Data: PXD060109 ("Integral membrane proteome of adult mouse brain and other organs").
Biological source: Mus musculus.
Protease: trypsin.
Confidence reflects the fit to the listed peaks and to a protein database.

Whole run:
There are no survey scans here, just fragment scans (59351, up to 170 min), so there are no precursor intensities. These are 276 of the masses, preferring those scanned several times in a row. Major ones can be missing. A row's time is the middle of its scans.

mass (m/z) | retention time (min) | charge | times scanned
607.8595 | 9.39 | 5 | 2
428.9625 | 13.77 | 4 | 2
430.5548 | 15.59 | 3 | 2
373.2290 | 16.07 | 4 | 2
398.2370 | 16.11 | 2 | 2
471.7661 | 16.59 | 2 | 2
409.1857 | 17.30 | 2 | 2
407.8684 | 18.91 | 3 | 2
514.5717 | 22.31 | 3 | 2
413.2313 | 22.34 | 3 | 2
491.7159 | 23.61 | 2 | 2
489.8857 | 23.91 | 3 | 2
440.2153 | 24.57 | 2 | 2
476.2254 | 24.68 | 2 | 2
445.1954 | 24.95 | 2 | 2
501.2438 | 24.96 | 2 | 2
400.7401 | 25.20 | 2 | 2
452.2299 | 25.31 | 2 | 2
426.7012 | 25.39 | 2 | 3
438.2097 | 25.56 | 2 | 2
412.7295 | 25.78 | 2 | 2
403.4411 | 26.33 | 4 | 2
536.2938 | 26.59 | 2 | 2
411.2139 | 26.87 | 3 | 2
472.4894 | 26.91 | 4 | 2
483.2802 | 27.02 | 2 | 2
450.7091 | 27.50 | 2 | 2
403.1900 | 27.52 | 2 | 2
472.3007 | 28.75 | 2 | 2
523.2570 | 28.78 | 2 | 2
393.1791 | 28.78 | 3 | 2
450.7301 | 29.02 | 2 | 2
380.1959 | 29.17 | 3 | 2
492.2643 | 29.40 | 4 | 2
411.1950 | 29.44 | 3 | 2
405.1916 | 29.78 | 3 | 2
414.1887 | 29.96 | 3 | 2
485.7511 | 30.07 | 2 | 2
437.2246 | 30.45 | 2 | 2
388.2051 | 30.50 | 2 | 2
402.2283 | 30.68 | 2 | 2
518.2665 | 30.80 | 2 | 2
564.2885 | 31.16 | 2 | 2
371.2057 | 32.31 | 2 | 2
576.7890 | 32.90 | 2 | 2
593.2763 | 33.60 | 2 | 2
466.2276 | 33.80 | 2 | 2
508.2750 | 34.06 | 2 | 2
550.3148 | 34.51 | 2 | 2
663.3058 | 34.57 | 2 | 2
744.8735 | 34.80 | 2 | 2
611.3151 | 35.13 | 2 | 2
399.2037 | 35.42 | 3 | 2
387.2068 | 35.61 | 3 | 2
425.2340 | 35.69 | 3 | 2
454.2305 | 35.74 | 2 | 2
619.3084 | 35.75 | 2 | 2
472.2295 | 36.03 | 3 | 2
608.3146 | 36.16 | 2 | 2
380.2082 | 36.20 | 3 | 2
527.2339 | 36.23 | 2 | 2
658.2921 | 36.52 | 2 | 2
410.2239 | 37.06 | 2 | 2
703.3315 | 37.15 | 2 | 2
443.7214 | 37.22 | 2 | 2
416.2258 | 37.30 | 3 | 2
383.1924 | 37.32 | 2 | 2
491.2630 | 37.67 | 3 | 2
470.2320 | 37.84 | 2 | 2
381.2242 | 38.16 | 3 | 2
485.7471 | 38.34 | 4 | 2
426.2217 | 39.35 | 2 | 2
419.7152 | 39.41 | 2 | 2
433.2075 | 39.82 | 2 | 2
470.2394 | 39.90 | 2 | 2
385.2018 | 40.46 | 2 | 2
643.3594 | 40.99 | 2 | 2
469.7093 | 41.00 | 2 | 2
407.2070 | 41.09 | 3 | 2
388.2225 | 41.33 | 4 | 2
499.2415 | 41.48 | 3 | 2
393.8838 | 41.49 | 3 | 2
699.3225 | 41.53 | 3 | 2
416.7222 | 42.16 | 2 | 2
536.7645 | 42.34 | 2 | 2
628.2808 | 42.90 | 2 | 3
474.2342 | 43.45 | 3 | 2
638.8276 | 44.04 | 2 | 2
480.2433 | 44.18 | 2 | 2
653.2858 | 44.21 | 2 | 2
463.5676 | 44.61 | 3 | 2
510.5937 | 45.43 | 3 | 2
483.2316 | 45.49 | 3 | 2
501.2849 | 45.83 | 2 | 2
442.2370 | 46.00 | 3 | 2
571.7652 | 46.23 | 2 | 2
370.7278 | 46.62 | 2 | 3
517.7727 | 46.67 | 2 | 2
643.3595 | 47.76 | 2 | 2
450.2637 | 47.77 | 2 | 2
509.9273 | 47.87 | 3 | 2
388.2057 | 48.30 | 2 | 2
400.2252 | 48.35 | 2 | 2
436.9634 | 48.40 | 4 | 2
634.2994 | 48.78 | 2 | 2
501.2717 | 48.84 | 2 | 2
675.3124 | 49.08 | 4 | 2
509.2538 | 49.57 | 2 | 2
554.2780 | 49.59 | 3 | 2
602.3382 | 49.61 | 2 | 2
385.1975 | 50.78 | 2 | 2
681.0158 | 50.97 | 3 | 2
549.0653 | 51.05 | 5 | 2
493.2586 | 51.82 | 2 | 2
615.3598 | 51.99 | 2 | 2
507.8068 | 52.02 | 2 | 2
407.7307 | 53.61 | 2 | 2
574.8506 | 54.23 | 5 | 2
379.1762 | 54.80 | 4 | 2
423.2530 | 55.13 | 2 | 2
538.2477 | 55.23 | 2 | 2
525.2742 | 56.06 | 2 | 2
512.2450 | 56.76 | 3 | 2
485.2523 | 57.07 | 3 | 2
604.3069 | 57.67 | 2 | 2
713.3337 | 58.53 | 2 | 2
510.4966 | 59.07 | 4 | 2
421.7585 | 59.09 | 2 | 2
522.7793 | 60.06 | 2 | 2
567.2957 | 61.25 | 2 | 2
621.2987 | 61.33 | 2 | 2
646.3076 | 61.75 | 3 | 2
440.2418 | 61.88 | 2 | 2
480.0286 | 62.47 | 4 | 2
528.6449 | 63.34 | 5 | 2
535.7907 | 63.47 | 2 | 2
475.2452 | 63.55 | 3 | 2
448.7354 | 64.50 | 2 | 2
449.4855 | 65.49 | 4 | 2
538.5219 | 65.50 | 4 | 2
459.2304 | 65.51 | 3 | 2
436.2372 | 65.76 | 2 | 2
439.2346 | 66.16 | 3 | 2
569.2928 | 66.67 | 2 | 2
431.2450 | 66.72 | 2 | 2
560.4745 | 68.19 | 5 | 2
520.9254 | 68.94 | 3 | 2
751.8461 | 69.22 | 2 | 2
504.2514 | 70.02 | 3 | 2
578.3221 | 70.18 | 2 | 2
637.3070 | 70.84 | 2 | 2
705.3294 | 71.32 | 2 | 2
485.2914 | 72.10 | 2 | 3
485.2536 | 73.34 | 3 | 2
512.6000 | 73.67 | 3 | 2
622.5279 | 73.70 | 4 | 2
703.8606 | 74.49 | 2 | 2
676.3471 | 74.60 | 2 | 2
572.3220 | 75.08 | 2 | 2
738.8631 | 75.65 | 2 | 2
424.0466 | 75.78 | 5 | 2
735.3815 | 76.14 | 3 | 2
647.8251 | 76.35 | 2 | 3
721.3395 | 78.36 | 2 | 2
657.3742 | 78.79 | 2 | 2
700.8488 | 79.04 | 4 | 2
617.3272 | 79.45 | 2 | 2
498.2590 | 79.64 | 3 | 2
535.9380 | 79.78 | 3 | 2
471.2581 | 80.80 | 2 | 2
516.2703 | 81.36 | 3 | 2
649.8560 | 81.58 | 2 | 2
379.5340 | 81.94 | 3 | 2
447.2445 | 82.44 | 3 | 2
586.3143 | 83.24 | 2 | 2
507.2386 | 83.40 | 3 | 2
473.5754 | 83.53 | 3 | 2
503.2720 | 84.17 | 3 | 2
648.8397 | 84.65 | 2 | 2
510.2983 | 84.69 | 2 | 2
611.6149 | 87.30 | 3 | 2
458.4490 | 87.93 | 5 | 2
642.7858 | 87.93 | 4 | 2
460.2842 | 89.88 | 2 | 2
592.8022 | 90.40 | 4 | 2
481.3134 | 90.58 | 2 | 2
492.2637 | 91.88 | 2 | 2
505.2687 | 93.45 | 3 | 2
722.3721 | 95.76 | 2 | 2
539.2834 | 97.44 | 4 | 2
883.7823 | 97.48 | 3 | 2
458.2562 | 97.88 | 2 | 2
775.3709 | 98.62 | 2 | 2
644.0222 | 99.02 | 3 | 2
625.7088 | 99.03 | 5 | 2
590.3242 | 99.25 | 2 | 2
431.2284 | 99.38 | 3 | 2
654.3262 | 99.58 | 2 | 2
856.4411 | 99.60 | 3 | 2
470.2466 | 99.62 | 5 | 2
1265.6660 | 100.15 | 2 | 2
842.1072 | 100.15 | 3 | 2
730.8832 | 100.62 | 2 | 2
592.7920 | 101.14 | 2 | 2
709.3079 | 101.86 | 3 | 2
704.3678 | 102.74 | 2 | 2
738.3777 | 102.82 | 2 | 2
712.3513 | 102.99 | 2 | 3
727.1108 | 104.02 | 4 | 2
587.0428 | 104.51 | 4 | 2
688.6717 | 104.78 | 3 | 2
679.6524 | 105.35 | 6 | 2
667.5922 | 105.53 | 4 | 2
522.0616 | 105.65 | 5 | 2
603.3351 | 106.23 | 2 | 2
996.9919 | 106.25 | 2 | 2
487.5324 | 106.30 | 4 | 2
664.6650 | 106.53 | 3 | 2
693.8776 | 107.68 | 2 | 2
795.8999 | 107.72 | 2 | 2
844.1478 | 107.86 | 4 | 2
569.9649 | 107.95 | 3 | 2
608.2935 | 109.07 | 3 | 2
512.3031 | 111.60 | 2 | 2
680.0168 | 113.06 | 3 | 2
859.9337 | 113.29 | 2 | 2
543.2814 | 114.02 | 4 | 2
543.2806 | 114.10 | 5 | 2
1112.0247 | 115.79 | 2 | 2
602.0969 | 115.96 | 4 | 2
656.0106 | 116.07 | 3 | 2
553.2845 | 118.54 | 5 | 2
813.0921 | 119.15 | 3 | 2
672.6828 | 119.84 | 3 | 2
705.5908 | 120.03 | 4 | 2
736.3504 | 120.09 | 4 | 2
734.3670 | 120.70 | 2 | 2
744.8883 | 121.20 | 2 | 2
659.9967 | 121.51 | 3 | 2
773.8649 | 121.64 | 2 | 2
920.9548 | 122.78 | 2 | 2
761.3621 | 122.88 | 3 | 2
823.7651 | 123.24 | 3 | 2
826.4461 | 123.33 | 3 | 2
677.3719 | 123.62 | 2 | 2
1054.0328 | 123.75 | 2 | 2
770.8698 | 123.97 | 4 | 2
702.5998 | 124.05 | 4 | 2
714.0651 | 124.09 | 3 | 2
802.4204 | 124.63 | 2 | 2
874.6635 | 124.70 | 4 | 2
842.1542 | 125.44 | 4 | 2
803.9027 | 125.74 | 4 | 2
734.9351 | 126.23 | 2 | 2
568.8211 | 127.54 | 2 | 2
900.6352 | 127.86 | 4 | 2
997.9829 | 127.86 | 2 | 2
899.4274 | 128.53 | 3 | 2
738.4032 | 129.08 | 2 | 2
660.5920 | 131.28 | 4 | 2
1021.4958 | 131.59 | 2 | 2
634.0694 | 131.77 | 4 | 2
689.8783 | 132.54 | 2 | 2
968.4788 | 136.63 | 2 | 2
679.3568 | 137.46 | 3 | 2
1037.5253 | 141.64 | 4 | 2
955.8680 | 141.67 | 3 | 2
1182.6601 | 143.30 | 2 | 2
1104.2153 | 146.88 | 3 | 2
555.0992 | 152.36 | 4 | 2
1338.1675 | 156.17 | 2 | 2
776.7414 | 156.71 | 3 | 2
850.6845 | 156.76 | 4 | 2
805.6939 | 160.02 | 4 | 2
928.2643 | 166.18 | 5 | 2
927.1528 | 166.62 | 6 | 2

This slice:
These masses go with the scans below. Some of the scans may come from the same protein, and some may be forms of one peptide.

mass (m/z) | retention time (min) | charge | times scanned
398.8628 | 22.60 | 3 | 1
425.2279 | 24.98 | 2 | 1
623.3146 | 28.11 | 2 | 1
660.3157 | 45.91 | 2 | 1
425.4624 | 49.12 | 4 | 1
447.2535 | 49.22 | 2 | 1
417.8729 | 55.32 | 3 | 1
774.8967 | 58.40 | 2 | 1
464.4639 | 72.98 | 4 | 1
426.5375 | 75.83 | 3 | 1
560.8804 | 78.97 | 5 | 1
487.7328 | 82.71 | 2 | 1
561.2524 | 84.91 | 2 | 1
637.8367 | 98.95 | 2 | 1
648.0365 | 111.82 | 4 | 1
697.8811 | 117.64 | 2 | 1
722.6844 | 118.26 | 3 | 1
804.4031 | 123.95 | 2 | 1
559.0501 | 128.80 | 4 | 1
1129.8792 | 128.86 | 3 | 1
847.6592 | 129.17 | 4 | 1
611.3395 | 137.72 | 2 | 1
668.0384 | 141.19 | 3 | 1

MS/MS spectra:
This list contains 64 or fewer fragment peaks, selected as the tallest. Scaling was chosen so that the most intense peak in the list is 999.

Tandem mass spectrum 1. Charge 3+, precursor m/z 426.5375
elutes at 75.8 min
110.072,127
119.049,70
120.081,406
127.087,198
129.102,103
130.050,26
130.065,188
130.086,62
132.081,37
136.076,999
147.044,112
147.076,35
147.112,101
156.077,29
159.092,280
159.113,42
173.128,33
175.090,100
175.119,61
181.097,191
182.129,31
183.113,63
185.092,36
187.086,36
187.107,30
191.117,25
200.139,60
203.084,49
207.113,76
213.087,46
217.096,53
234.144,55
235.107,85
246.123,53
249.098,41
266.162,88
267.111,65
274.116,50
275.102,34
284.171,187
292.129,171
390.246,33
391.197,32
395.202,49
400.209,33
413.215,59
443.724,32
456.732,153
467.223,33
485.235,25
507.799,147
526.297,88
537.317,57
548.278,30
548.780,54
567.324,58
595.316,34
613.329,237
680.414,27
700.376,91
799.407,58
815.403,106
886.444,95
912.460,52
Assigned peaks: imm(F) 120.08 | imm(Y) 136.08 | a2 175.09 | y1 175.12 | b2 203.08 | y3 390.25 | y7^2+ 456.73 | y4 537.32 | y5 700.38 | y6 815.40 | y7 912.46
Proposed sequence: AMYPDYFSKR 0.99
Likely also present: YQVSWSLEHK [z=3] - y1 147.11 | y2 284.17 | b2 292.13 | b3 391.20 | y3 413.22 | y4 526.30 | y5 613.33 | y6 799.41 | y7 886.44

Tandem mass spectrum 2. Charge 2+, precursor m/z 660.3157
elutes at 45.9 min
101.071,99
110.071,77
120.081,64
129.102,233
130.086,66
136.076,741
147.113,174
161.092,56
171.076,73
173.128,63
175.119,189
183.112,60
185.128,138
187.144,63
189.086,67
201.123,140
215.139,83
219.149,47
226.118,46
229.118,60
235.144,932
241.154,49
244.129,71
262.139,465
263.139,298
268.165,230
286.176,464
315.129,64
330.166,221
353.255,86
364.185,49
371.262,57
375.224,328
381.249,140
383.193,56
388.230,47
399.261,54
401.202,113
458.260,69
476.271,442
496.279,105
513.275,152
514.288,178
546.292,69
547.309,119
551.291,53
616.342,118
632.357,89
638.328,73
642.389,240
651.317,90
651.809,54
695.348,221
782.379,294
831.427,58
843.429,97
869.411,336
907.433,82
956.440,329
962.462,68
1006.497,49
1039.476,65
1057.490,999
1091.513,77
Assigned peaks: y1 175.12 | a2 201.12 | b2 229.12 | a3 330.17 | y5 546.29 | parent-H2O^2+ 651.32 | parent-NH3^2+ 651.81 | y8 831.43 | y9 962.46 | y10 1091.51
Proposed sequence: EVEMDAVGKEGR 0.75 / something unlisted 0.25

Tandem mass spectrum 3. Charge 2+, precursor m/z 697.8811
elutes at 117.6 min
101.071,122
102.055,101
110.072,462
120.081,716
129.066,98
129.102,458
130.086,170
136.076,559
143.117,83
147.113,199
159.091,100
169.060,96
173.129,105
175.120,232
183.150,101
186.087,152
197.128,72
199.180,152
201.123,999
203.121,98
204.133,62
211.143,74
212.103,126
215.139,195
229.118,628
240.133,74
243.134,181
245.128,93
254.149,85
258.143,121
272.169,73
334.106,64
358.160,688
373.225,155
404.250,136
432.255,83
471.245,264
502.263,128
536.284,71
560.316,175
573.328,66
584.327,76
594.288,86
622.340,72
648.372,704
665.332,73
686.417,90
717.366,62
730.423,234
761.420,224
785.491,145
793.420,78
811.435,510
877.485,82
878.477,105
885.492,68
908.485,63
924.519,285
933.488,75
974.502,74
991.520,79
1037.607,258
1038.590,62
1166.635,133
Assigned peaks: imm(E) 102.06 | imm(F) 120.08 | y1-H2O 129.10 | y1-NH3 130.09 | imm(Y) 136.08 | y1 147.11 | a2 201.12 | int(LE-CO) 215.14 | b2 229.12 | int(LE) 243.13 | int(PF) 245.13 | y2-H2O 258.14 | b3 358.16 | int(PFK) 373.23 | y3 404.25 | b4 471.25 | int(PFKE) 502.26 | int(YPFK) 536.28 | b5 584.33 | y5 648.37 | y6-H2O 793.42 | y6 811.44 | y7 924.52 | b8 991.52 | y8 1037.61 | y9 1166.64
Proposed sequence: DLELLYPFKEK 0.99

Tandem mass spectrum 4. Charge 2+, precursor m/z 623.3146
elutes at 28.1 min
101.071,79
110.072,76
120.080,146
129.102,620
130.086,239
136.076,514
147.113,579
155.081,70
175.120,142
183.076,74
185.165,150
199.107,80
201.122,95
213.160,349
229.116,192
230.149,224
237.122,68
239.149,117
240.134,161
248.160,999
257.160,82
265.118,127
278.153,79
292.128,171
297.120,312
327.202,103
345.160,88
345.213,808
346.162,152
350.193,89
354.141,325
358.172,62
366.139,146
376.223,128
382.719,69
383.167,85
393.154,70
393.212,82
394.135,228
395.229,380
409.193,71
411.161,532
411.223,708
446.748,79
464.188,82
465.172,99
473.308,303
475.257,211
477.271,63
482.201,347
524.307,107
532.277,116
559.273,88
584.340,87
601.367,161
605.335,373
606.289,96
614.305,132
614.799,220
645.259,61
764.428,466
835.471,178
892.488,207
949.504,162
Assigned peaks: imm(Q) 101.07 | y1-H2O 129.10 | y1-NH3 130.09 | imm(Y) 136.08 | y1 147.11 | a2 155.08 | b2 183.08 | int(PT) 199.11 | y2-H2O 230.15 | y2 248.16 | int(QK) 257.16 | int(YQ) 292.13 | b3 297.12 | y3-H2O 327.20 | y3 345.21 | b4 354.14 | y6^2+ 382.72 | a5 383.17 | b5-H2O 393.15 | b5-NH3 394.14 | b5 411.16 | y8^2+ 446.75 | b6-H2O 464.19 | b6-NH3 465.17 | y4 473.31 | y9^2+ 475.26 | b6 482.20 | y10^2+ 532.28 | y5-NH3 584.34 | y5 601.37 | parent-H2O^2+ 614.31 | parent-NH3^2+ 614.80 | b7 645.26 | y6 764.43 | y7 835.47 | y8 892.49 | y9 949.50
Proposed sequence: [Gln->pyro-Glu]-QANGGAYQKPTK 0.99

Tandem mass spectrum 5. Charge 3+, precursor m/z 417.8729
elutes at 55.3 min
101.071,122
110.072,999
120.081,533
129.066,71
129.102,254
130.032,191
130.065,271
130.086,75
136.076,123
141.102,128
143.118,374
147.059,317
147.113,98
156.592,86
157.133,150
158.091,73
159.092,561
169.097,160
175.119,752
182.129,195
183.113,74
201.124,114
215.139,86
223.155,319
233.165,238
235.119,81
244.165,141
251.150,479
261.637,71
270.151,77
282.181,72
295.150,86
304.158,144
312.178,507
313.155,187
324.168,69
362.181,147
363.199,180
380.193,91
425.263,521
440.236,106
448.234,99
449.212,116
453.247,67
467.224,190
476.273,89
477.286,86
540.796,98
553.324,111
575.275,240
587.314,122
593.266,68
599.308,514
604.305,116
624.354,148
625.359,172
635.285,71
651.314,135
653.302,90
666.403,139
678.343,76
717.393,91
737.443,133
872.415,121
Assigned peaks: imm(H) 110.07 | y2^2+ 156.59 | y1-NH3 158.09 | imm(W) 159.09 | y1 175.12 | a2 223.16 | b2 251.15 | y2-NH3 295.15 | y2 312.18 | b3-H2O 362.18 | b3 380.19 | y3 425.26 | b4-H2O 449.21 | b4 467.22 | y4 599.31 | b5 653.30 | y6 872.42
Proposed sequence: HLESWC[Propionamide]IHR 0.90

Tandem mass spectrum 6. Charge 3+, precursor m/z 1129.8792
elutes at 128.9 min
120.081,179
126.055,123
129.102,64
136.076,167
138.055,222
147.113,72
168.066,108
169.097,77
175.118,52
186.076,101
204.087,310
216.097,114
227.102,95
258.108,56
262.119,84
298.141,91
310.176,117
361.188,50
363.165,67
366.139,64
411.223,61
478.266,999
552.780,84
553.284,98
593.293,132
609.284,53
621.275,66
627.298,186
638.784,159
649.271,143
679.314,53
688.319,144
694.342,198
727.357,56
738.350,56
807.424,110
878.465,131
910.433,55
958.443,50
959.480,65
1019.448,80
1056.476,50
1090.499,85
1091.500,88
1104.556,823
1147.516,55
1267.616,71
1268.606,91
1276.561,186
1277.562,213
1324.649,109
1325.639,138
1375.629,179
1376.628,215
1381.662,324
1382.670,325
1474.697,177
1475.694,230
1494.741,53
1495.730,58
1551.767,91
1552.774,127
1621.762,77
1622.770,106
Assigned peaks: imm(F) 120.08 | y1-H2O 129.10 | imm(Y) 136.08 | y1 147.11 | int(PA) 169.10 | int(NT) 216.10 | int(PE) 227.10 | int(AGE) 258.11 | int(FN) 262.12 | int(PEA) 298.14 | y2 310.18 | int(VFN) 361.19 | int(FNT) 363.17 | int(PEAL) 411.22 | y4 478.27 | y10^2+ 552.78 | y10^2+ isotope 553.28 | y5 593.29 | a6 621.28 | int(PEALTD) 627.30 | b13^2+ 638.78 | b6 649.27 | b14-H2O^2+ 679.31 | b14^2+ 688.32 | y6 694.34 | y7 807.42 | y8 878.47 | b10 1019.45 | b11 1090.50 | b11 isotope 1091.50 | y10 1104.56 | b12 1147.52 | y11 1267.62 | b13 1276.56 | b13 isotope 1277.56 | y12 1324.65 | b14 1375.63 | b14 isotope 1376.63 | y13 1381.66 | y13 isotope 1382.67 | b15 1474.70 | b15 isotope 1475.69 | y14 1494.74 | y15 1551.77 | y15 isotope 1552.77 | b16 1621.76 | b16 isotope 1622.77
Proposed sequence: GYSFGHPSSVAGEVVFNTGLGGYPEALTDPAYK 0.99

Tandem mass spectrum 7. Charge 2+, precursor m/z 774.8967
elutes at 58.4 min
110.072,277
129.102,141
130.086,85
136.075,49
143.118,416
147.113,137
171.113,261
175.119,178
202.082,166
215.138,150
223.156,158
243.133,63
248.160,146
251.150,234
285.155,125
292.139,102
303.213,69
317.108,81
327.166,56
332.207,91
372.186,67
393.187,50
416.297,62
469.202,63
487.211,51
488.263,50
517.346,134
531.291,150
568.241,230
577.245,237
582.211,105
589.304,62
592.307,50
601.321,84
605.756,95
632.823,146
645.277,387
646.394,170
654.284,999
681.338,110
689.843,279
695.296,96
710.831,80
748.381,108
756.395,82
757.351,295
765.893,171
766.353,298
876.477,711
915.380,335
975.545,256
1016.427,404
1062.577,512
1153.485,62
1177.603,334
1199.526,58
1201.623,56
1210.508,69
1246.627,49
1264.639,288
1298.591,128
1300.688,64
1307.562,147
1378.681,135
Assigned peaks: y1-H2O 129.10 | y1-NH3 130.09 | a2 143.12 | y1 147.11 | b2 171.11 | int(NS) 202.08 | int(TL) 215.14 | b3 285.16 | y2 303.21 | int(NSD) 317.11 | b4 372.19 | y3 416.30 | b5-H2O 469.20 | b5 487.21 | y4 517.35 | y10^2+ 589.30 | y11^2+ 632.82 | y12^2+ 689.84 | parent-H2O^2+ 765.89 | y7 876.48 | y8 975.55 | y9 1062.58 | y10 1177.60 | y11-H2O 1246.63 | y11 1264.64 | y12 1378.68
Proposed sequence: GLNSDSVTEETLRK 0.99
Likely also present: ELPGHTGYLSC[Carbamidomethyl]C[Carbamidomethyl]R [z=2] - y1 175.12 | b2 243.13 | y4 582.21 | y5 695.30 | y7 915.38 | y8 1016.43 | y9 1153.49 | y10 1210.51 | y11 1307.56

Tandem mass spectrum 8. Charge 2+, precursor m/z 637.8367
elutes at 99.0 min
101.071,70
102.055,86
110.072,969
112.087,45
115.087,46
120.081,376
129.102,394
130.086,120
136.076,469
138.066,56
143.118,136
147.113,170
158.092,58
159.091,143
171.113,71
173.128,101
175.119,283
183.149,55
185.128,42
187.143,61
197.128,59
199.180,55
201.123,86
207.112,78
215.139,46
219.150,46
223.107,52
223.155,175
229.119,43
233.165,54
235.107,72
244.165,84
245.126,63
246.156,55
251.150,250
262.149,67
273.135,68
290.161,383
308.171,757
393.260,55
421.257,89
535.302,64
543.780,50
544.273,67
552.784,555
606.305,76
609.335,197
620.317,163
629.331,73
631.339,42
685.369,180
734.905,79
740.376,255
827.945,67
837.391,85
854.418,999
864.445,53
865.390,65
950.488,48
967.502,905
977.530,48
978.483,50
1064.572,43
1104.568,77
Assigned peaks: imm(H) 110.07 | imm(R-NH3) 112.09 | imm(F) 120.08 | a2 143.12 | y1-NH3 158.09 | b2 171.11 | int(IS-CO) 173.13 | y1 175.12 | int(IS) 201.12 | int(SF-CO) 207.11 | int(LH-CO) 223.16 | int(SF) 235.11 | y2-NH3 245.13 | int(LH) 251.15 | y2 262.15 | b3-H2O 290.16 | b3 308.17 | a4 393.26 | b4 421.26 | b5 535.30 | y9-H2O^2+ 543.78 | y9-NH3^2+ 544.27 | y9^2+ 552.78 | y5 609.34 | y6 740.38 | y7-NH3 837.39 | y7 854.42 | y8 967.50 | y9 1104.57
Proposed sequence: GLHLNMSFISR 0.99

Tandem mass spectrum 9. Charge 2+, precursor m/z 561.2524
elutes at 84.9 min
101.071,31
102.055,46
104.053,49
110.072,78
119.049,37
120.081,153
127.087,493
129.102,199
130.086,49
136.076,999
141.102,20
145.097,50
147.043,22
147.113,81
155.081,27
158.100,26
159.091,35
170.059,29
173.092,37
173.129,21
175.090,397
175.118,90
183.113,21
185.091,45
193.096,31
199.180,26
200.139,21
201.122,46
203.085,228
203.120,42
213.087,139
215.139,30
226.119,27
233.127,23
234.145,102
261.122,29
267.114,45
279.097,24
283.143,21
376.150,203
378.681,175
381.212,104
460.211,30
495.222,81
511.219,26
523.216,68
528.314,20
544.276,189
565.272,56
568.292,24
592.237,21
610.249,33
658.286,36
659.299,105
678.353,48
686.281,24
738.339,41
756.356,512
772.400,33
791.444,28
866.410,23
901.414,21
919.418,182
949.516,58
Relative to scan 1, the neutral mass is about 156.10 Da lighter. The peaks in common include scan 1's b2. Moved by the same mass: scan 1's y3 to 234.15 (y2 here), y4 to 381.21 (y3 here), y5 to 544.28 (y4 here), y6 to 659.30 (y5 here), y7 to 756.36 (y6 here).
Assigned peaks: imm(M) 104.05 | imm(F) 120.08 | y1-H2O 129.10 | y1-NH3 130.09 | imm(Y) 136.08 | y1 147.11 | a2 175.09 | int(PD-CO) 185.09 | b2 203.09 | int(PD) 213.09 | int(YP-CO) 233.13 | y2 234.15 | int(YP) 261.12 | int(DY) 279.10 | int(YPD) 376.15 | y6^2+ 378.68 | y3 381.21 | y7^2+ 460.21 | int(PDYF) 523.22 | y4 544.28 | int(PDYFS) 610.25 | y5 659.30 | y6-H2O 738.34 | y6 756.36 | y7-H2O 901.41 | y7 919.42
Proposed sequence: AMYPDYFSK 0.99

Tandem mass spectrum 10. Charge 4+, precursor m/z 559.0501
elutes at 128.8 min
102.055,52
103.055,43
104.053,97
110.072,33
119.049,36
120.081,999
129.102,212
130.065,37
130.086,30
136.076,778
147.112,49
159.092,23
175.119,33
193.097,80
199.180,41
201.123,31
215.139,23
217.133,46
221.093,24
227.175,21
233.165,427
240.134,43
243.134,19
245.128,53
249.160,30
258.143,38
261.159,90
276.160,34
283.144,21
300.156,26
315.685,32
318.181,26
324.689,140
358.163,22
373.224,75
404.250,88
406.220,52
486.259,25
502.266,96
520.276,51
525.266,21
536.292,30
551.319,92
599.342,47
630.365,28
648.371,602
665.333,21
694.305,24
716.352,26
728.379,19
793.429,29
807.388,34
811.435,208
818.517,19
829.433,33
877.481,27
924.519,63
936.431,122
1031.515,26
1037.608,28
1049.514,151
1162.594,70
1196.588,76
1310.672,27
Against scan 3, the neutral mass is about 838.42 Da heavier. The peaks in common include scan 3's y1, y3, y5, y6, y7 and y8. Moved by the same mass: that scan's b3 to 1196.59 (b10 here).
Assigned peaks: imm(E) 102.06 | imm(F) 120.08 | y1-H2O 129.10 | y1-NH3 130.09 | imm(Y) 136.08 | y1 147.11 | int(GY-CO) 193.10 | int(LL-CO) 199.18 | int(LE-CO) 215.14 | int(PF-CO) 217.13 | int(GY) 221.09 | int(LL) 227.18 | a2 233.17 | int(LE) 243.13 | int(PF) 245.13 | y2-H2O 258.14 | b2 261.16 | y5-H2O^2+ 315.69 | b3 318.18 | y5^2+ 324.69 | int(DLE) 358.16 | int(PFK) 373.22 | y3 404.25 | y6^2+ 406.22 | int(EKDL) 486.26 | int(PFKE) 502.27 | b9-H2O^2+ 525.27 | y4 551.32 | y5-H2O 630.37 | y5 648.37 | y6-H2O 793.43 | y6 811.44 | y7 924.52 | y8 1037.61 | b10 1196.59
Proposed sequence: FLGYTEKDLELLYPFKEK 0.99

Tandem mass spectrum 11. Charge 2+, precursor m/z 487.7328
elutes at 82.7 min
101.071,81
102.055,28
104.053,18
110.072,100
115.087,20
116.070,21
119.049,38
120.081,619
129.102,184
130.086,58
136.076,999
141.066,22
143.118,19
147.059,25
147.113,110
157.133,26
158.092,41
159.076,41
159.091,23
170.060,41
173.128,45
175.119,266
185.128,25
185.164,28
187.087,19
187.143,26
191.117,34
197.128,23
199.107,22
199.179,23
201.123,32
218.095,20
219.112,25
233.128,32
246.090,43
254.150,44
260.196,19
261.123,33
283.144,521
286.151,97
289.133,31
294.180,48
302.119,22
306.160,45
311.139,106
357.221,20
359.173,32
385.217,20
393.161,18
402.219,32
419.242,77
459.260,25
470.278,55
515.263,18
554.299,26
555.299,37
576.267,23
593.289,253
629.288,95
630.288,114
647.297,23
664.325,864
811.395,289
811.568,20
Assigned peaks: imm(M) 104.05 | imm(F) 120.08 | imm(Y) 136.08 | y1-NH3 158.09 | y1 175.12 | int(FA-CO) 191.12 | int(AC[Propionamide]-CO) 218.10 | int(FA) 219.11 | int(AC[Propionamide]) 246.09 | a2 283.14 | y2-NH3 289.13 | y2 306.16 | b2 311.14 | int(AC[Propionamide]L) 359.17 | int(FAC[Propionamide]) 393.16 | y3-NH3 402.22 | y3 419.24 | y4-NH3 576.27 | y4 593.29 | y5-NH3 647.30 | y5 664.33 | y6 811.40
Proposed sequence: YFAC[Propionamide]LMR 0.90

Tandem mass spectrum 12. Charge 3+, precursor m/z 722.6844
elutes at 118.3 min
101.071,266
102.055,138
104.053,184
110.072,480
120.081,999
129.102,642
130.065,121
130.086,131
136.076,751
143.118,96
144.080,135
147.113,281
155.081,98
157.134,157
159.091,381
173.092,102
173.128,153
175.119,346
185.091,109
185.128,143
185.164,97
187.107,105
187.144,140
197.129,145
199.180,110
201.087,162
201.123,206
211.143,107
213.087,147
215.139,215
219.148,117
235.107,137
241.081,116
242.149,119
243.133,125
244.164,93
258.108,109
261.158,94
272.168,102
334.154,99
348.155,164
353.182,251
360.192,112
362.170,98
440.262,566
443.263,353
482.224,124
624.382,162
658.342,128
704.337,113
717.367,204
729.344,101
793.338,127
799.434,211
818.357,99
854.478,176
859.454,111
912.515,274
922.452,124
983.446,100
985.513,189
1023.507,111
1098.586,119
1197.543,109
Assigned peaks: imm(Q) 101.07 | imm(E) 102.06 | imm(M) 104.05 | y1 175.12 | a2 197.13 | b3 353.18 | y4 440.26 | b4 482.22 | y6 624.38 | y8 854.48 | y9 985.51
Proposed sequence: [Gln->pyro-Glu]-QLQEETSPDGIMTEALPPAR 0.90

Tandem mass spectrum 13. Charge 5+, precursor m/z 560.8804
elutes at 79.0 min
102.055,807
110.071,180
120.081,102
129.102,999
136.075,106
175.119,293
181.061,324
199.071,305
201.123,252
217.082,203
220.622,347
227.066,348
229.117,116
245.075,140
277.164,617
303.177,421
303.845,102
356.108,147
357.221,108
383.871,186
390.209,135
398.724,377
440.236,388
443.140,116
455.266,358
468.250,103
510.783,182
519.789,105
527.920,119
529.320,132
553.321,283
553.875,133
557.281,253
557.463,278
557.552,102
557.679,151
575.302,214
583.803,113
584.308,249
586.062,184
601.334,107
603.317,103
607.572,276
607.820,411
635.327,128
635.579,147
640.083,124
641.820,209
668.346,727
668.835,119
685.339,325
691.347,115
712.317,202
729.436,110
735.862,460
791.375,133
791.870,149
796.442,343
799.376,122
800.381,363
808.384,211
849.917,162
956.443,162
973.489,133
Assigned peaks: a1 102.06 | imm(H) 110.07 | imm(F) 120.08 | y1 175.12 | int(SI) 201.12 | a2 217.08 | y3^2+ 220.62 | b2-H2O 227.07 | int(VE) 229.12 | b2 245.08 | y4^2+ 277.16 | y2 303.18 | y7^3+ 303.85 | b3-H2O 356.11 | int(SIR) 357.22 | y6-NH3^2+ 390.21 | y6^2+ 398.72 | y3 440.24 | b4-H2O 443.14 | y7^2+ 455.27 | y8-H2O^2+ 510.78 | y8^2+ 519.79 | int(RPFK) 529.32 | y4 553.32 | parent-H2O^5+ 557.28 | y9-H2O^2+ 575.30 | y9^2+ 584.31 | int(PFKVE) 601.33 | y10^2+ 641.82 | y5 668.35 | y11^2+ 685.34 | y12^2+ 735.86 | y13-H2O^2+ 791.38 | y13-NH3^2+ 791.87 | y6 796.44 | y13^2+ 800.38 | b14-H2O^2+ 808.38 | y14^2+ 849.92 | b8-H2O 956.44
Proposed sequence: EDESIRPFKVETSDEEIKDLHQR 0.99

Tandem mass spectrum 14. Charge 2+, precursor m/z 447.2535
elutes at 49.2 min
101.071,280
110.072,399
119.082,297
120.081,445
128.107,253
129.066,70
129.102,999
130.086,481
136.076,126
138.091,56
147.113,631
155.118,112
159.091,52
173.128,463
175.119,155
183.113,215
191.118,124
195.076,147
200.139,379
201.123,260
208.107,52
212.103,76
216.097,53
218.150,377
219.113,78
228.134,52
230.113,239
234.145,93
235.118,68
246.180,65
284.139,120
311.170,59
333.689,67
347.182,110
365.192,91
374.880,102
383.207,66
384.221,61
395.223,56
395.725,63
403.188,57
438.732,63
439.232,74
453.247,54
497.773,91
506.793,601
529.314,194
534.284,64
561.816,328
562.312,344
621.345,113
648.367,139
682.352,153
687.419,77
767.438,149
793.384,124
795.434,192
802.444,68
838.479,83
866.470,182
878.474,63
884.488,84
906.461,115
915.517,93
Assigned peaks: imm(H) 110.07 | y1-H2O 129.10 | y1-NH3 130.09 | y1 147.11 | imm(W) 159.09 | a2 200.14 | b2 228.13 | y2 246.18 | y5^2+ 333.69 | b3-H2O 347.18 | b3 365.19 | int(PWV) 383.21 | y4 529.31 | int(IHPW) 534.28
Proposed sequence: NIHPWVK 0.30 / something unlisted 0.70

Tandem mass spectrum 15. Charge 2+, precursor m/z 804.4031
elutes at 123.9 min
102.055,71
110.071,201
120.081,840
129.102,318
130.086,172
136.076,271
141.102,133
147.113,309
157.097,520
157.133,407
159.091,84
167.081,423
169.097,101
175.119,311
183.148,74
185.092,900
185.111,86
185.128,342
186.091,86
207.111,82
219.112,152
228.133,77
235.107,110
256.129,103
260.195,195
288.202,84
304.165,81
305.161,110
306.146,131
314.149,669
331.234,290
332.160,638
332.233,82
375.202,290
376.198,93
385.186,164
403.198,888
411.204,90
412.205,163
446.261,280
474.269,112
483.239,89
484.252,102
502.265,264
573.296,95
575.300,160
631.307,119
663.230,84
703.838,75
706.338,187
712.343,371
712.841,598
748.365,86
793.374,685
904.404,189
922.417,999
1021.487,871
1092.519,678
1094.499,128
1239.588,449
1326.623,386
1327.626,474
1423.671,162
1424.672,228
Assigned peaks: imm(E) 102.06 | imm(F) 120.08 | y1-H2O 129.10 | y1-NH3 130.09 | int(AP-CO) 141.10 | y1 147.11 | int(PS-CO) 157.10 | a2 157.13 | int(PS-H2O) 167.08 | int(AP) 169.10 | int(PS) 185.09 | b2 185.13 | int(SF-CO) 207.11 | int(FA) 219.11 | int(SF) 235.11 | int(APS) 256.13 | y2 260.20 | int(SFA) 306.15 | int(PSF-H2O) 314.15 | y3 331.23 | int(PSF) 332.16 | int(APSF) 403.20 | y4 446.26 | int(PSFAV) 502.27 | y5 575.30 | int(PSFAVE) 631.31 | y6 706.34 | y13^2+ 712.34 | y13^2+ isotope 712.84 | y7 793.37 | y8-H2O 904.40 | y8 922.42 | y9 1021.49 | y10 1092.52 | y11 1239.59 | y12 1326.62 | y12 isotope 1327.63 | y13 1423.67 | y13 isotope 1424.67
Proposed sequence: IAPSFAVESMEDALK 0.99

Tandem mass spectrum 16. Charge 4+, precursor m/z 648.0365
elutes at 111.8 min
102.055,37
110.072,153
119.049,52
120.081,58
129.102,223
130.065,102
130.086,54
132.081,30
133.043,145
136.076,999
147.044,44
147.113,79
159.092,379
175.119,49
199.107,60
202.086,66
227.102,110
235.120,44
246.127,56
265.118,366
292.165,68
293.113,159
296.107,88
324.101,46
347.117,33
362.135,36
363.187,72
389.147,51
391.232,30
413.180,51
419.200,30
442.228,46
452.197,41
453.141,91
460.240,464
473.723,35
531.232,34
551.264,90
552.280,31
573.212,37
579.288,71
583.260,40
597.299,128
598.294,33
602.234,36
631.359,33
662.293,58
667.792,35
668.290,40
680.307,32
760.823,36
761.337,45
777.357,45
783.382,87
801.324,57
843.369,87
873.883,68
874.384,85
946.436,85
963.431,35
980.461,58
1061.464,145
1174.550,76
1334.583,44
Assigned peaks: imm(E) 102.06 | imm(H) 110.07 | y1-H2O 129.10 | y1-NH3 130.09 | imm(C(cam)) 133.04 | imm(Y) 136.08 | y1 147.11 | imm(W) 159.09 | int(PE-CO) 199.11 | int(PE) 227.10 | int(HP) 235.12 | a2 265.12 | int(YK) 292.17 | b2 293.11 | int(C[Carbamidomethyl]Y-CO) 296.11 | int(C[Carbamidomethyl]Y) 324.10 | int(WC[Carbamidomethyl]) 347.12 | y3 363.19 | int(C[Carbamidomethyl]LD) 389.15 | int(YKV) 391.23 | b6-H2O^2+ 413.18 | y4-H2O 442.23 | int(C[Carbamidomethyl]YK) 452.20 | b3 453.14 | y4 460.24 | y7^2+ 473.72 | y8^2+ 531.23 | int(C[Carbamidomethyl]YKV) 551.26 | int(PEWC[Carbamidomethyl]) 573.21 | y5-H2O 579.29 | y5 597.30 | int(DYWH) 602.23 | y10^2+ 667.79 | y10^2+ isotope 668.29 | y11^2+ 760.82 | y6 783.38 | int(PEWC[Carbamidomethyl]LD) 801.32 | b6 843.37 | y13^2+ 873.88 | y13^2+ isotope 874.38 | y7 946.44 | y8 1061.46 | y9 1174.55 | y10 1334.58
Proposed sequence: YEC[Carbamidomethyl]YKVPEWC[Carbamidomethyl]LDYWHPSEK 0.99

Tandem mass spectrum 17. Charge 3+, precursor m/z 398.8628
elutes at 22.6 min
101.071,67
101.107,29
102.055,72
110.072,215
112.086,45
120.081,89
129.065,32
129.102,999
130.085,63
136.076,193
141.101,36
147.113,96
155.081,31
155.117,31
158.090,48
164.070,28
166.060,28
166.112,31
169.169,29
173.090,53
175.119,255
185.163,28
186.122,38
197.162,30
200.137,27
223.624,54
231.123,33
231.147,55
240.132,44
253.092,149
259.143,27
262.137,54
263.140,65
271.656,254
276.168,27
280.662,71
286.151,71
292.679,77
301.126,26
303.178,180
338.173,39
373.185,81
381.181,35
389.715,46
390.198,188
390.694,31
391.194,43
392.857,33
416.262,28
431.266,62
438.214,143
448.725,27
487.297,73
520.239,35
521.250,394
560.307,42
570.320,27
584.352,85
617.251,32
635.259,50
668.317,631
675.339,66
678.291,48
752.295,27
Assigned peaks: none made
Proposed sequence: no reliable match

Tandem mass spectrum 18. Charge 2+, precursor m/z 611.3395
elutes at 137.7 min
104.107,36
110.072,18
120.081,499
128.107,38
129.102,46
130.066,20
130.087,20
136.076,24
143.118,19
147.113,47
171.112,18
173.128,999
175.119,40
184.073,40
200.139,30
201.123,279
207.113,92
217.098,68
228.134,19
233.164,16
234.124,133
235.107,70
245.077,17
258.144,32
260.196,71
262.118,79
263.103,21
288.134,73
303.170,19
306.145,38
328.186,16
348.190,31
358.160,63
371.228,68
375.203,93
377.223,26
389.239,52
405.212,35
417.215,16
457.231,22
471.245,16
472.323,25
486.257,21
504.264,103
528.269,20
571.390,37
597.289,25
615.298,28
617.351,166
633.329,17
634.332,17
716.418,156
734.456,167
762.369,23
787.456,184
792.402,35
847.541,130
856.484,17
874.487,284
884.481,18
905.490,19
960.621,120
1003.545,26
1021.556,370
Assigned peaks: imm(F) 120.08 | y1-H2O 129.10 | y1-NH3 130.09 | int(AV-CO) 143.12 | y1 147.11 | int(AV) 171.11 | a2 173.13 | b2 201.12 | int(FS-CO) 207.11 | int(FS-H2O) 217.10 | int(FS) 235.11 | int(DE) 245.08 | int(SAV) 258.14 | y2 260.20 | int(FSA-H2O) 288.13 | int(FSA) 306.15 | int(VLD) 328.19 | b3 348.19 | int(LDE) 358.16 | y3-H2O 371.23 | y3 389.24 | int(FSAV) 405.21 | b4-H2O 417.22 | int(VLDE) 457.23 | int(LDEL) 471.25 | y4-H2O 486.26 | y4 504.26 | y5 617.35 | y6 716.42 | y7 787.46 | y8-H2O 856.48 | y8 874.49 | y9-H2O 1003.55 | y9 1021.56
Proposed sequence: SIFSAVLDELK 0.99

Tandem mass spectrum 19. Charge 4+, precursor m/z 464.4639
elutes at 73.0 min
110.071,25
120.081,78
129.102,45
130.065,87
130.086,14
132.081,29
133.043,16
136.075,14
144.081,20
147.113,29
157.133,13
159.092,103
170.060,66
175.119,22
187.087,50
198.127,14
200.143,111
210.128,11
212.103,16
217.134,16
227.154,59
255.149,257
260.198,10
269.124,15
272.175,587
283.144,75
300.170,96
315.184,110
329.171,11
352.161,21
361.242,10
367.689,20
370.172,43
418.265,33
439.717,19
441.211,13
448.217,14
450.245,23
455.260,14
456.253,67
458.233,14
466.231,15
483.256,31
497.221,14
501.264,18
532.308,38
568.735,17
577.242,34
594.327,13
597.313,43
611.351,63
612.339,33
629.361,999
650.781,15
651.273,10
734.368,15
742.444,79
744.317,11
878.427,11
Assigned peaks: imm(H) 110.07 | imm(F) 120.08 | imm(C(cam)) 133.04 | y1 175.12 | b2-H2O 198.13 | y5^2+ 367.69 | y7^2+ 439.72 | b4-NH3 441.21 | y3 450.25 | b4 458.23 | y8^2+ 497.22 | y9-NH3^2+ 568.74 | y9^2+ 577.24 | y4 597.31 | y10^2+ 650.78 | y5 734.37 | y7 878.43
Proposed sequence: SKNQPFC[Carbamidomethyl]DGSHFFQR 0.90
Likely also present: WLPNGTLK [z=2] - y1 147.11 | y2 260.20 | b2 300.17 | y3 361.24 | y4 418.27 | y5 532.31 | y6 629.36 | y7 742.44

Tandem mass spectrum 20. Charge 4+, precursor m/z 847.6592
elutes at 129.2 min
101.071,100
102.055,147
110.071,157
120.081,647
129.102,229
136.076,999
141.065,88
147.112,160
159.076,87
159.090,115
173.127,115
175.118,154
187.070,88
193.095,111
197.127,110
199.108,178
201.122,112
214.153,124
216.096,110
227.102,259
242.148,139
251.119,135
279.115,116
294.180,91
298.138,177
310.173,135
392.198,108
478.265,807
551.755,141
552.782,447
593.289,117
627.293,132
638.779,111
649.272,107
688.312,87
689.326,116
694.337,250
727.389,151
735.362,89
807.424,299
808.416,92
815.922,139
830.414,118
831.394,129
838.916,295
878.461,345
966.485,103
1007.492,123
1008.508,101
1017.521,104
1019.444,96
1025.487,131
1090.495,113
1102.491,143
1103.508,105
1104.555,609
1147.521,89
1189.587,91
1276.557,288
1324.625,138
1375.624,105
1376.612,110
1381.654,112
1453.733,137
Same neutral mass as scan 6, in a different charge state and at about the same time. Shared peaks include scan 6's y5, y6, y7, y8, y10, y10^2+, y12 and y13.
Assigned peaks: imm(E) 102.06 | imm(H) 110.07 | imm(F) 120.08 | y1-H2O 129.10 | imm(Y) 136.08 | int(TG-H2O) 141.07 | y1 147.11 | int(TG) 159.08 | int(GE) 187.07 | a2 193.10 | int(PE-CO) 199.11 | int(NT) 216.10 | int(PE) 227.10 | int(PEA) 298.14 | y2 310.17 | y4 478.27 | y10^2+ 552.78 | y5 593.29 | int(PEALTD) 627.29 | b13^2+ 638.78 | b6 649.27 | b14^2+ 688.31 | y6 694.34 | y7 807.42 | y8 878.46 | y9 1007.49 | b10 1019.44 | b11 1090.50 | y10 1104.56 | b12 1147.52 | b13 1276.56 | y12 1324.63 | b14 1375.62 | y13 1381.65
Proposed sequence: GYSFGHPSSVAGEVVFNTGLGGYPEALTDPAYK 0.99

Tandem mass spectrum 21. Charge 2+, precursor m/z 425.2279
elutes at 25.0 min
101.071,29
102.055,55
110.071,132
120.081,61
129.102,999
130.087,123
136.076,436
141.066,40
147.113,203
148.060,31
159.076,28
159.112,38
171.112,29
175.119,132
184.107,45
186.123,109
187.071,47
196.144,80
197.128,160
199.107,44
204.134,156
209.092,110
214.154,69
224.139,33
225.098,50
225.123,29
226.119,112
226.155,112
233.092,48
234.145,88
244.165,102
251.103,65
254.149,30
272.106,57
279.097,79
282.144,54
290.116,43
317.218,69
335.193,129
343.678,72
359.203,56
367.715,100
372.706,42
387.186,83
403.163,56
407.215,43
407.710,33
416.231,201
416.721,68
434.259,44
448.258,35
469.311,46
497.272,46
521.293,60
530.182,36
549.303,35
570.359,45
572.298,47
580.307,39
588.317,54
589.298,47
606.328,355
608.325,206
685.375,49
Assigned peaks: y1-H2O 129.10 | y1-NH3 130.09 | y1 147.11 | y2-H2O 186.12 | y2 204.13 | b2-H2O 226.12 | int(GTM-H2O) 272.11 | int(GTM) 290.12 | y3 317.22 | y7-NH3^2+ 359.20 | y7^2+ 367.72 | y4 448.26 | y5 549.30 | y6-H2O 588.32 | y6-NH3 589.30 | y6 606.33
Proposed sequence: DKGTMLGK 0.99

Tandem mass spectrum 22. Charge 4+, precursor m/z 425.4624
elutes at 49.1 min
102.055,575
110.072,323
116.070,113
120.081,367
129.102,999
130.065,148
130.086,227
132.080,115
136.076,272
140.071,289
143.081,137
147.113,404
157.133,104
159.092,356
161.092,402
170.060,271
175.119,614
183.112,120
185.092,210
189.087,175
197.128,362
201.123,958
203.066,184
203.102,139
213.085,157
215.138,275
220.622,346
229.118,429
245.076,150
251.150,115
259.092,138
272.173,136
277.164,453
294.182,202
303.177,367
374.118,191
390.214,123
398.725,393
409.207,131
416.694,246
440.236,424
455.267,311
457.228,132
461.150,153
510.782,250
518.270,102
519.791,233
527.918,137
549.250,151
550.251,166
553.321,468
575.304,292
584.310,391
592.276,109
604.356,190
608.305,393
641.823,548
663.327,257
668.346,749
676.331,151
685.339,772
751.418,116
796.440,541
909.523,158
Relative to scan 13, the neutral mass is about 1101.55 Da lighter. Shared peaks include that scan's y5, y6, y6^2+, y7^2+, y8^2+, y9^2+, y10^2+ and y11^2+.
Assigned peaks: imm(E) 102.06 | imm(H) 110.07 | int(TS-CO) 161.09 | y1 175.12 | int(TS) 189.09 | a2 201.12 | int(SD) 203.07 | y3^2+ 220.62 | b2 229.12 | int(DE) 245.08 | int(LH) 251.15 | int(EE) 259.09 | y4^2+ 277.16 | y2 303.18 | int(DEE) 374.12 | y6-NH3^2+ 390.21 | y6^2+ 398.73 | y3 440.24 | y7^2+ 455.27 | y11^3+ 457.23 | int(SDEE) 461.15 | y8-H2O^2+ 510.78 | y8^2+ 519.79 | y4 553.32 | y9-H2O^2+ 575.30 | y9^2+ 584.31 | y10^2+ 641.82 | y5 668.35 | y11-H2O^2+ 676.33 | y11^2+ 685.34 | y6 796.44 | y7 909.52
Proposed sequence: VETSDEEIKDLHQR 0.99

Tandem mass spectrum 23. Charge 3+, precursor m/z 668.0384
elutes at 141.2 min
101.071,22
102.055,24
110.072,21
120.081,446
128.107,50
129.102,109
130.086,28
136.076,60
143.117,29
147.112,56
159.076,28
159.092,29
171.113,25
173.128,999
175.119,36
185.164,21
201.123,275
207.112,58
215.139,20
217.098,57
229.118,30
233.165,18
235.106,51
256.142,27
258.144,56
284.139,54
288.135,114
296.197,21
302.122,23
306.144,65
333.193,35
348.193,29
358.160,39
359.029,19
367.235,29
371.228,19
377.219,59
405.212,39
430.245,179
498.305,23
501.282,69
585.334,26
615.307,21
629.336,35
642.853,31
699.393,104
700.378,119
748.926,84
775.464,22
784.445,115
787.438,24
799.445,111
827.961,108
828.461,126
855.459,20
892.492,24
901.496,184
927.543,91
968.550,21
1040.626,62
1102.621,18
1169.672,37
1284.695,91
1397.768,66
Compared with scan 18, the neutral mass is about 780.43 Da heavier. The peaks in common include that scan's b2, b3 and y1. Shifted by that mass: scan 18's y2 to 1040.63 (y9 here), y3 to 1169.67 (y10 here), y4 to 1284.70 (y11 here), y5 to 1397.77 (y12 here).
Assigned peaks: imm(Q) 101.07 | imm(E) 102.06 | imm(F) 120.08 | y1-H2O 129.10 | y1-NH3 130.09 | int(AV-CO) 143.12 | y1 147.11 | int(SA) 159.08 | imm(W) 159.09 | int(AV) 171.11 | a2 173.13 | b2 201.12 | y3-NH3^2+ 207.11 | int(FS-H2O) 217.10 | int(LD) 229.12 | int(FS) 235.11 | int(PW-CO) 256.14 | int(SAV) 258.14 | int(PW) 284.14 | int(FSA-H2O) 288.14 | int(FSA) 306.14 | y2 333.19 | b3 348.19 | int(LDE) 358.16 | int(ELK) 371.23 | int(FSAV) 405.21 | y3 430.25 | y4 501.28 | y10^2+ 585.33 | y5 629.34 | y11^2+ 642.85 | y12^2+ 699.39 | y6 700.38 | y13^2+ 748.93 | y14^2+ 784.45 | y7 799.45 | y15^2+ 827.96 | y15^2+ isotope 828.46 | y16-H2O^2+ 892.49 | y16^2+ 901.50 | y8 927.54 | y9 1040.63 | y10 1169.67 | y11 1284.70 | y12 1397.77
Proposed sequence: SIFSAVLDELKVAQAPWK 0.99

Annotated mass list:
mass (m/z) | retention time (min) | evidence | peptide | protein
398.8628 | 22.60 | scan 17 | unknown | -
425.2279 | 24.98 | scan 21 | DKGTMLGK | Cps1
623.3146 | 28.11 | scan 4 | [Gln->pyro-Glu]-QANGGAYQKPTK | Sdc1
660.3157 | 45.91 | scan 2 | EVEMDAVGKEGR (uncertain) | Cps1, if the peptide is right
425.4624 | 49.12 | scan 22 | VETSDEEIKDLHQR | Ephx1
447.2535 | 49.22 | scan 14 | NIHPWVK (only a guess) | Cps1, if the peptide is right
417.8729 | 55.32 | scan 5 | HLESWC[Propionamide]IHR | Ndufb9
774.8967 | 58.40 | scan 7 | GLNSDSVTEETLRK | Cps1
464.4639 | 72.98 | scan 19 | SKNQPFC[Carbamidomethyl]DGSHFFQR | Cisd3
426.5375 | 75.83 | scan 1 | AMYPDYFSKR | Ndufb9
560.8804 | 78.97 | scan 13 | EDESIRPFKVETSDEEIKDLHQR | Ephx1
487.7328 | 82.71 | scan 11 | YFAC[Propionamide]LMR | Ndufb9
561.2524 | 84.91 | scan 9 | AMYPDYFSK | Ndufb9
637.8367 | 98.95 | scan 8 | GLHLNMSFISR | Ephx1
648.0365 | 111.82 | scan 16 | YEC[Carbamidomethyl]YKVPEWC[Carbamidomethyl]LDYWHPSEK | Ndufb9
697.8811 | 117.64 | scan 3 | DLELLYPFKEK | Ephx1
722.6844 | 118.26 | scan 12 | [Gln->pyro-Glu]-QLQEETSPDGIMTEALPPAR | Ndufb9
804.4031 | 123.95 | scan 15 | IAPSFAVESMEDALK | Cps1
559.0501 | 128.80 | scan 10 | FLGYTEKDLELLYPFKEK | Ephx1
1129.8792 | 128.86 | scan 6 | GYSFGHPSSVAGEVVFNTGLGGYPEALTDPAYK | Cps1
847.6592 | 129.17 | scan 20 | GYSFGHPSSVAGEVVFNTGLGGYPEALTDPAYK | Cps1
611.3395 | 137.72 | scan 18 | SIFSAVLDELK | Cps1
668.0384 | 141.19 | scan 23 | SIFSAVLDELKVAQAPWK | Cps1

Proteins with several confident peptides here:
- Scans 1, 5, 9, 11, 12 and 16: 6 peptides of NADH dehydrogenase [ubiquinone] 1 beta subcomplex subunit 9 (Ndufb9, Q9CQJ8). These scans cover residues 26-34, 39-45, 94-122 and 139-158 of its 179 residues.
- Scans 3, 8, 10, 13 and 22: 5 peptides of Epoxide hydrolase 1 (Ephx1, Q9D379). These scans cover residues 44-66, 245-255 and 271-288 of its 455 residues.
- Scans 6, 7, 15, 18, 20, 21 and 23: 6 peptides of Carbamoyl-phosphate synthase [ammonia], mitochondrial (Cps1, Q8C196). These scans cover residues 58-90, 175-182, 561-575, 893-906 and 1090-1107 of its 1500 residues. Scans 2 and 14 may belong here too.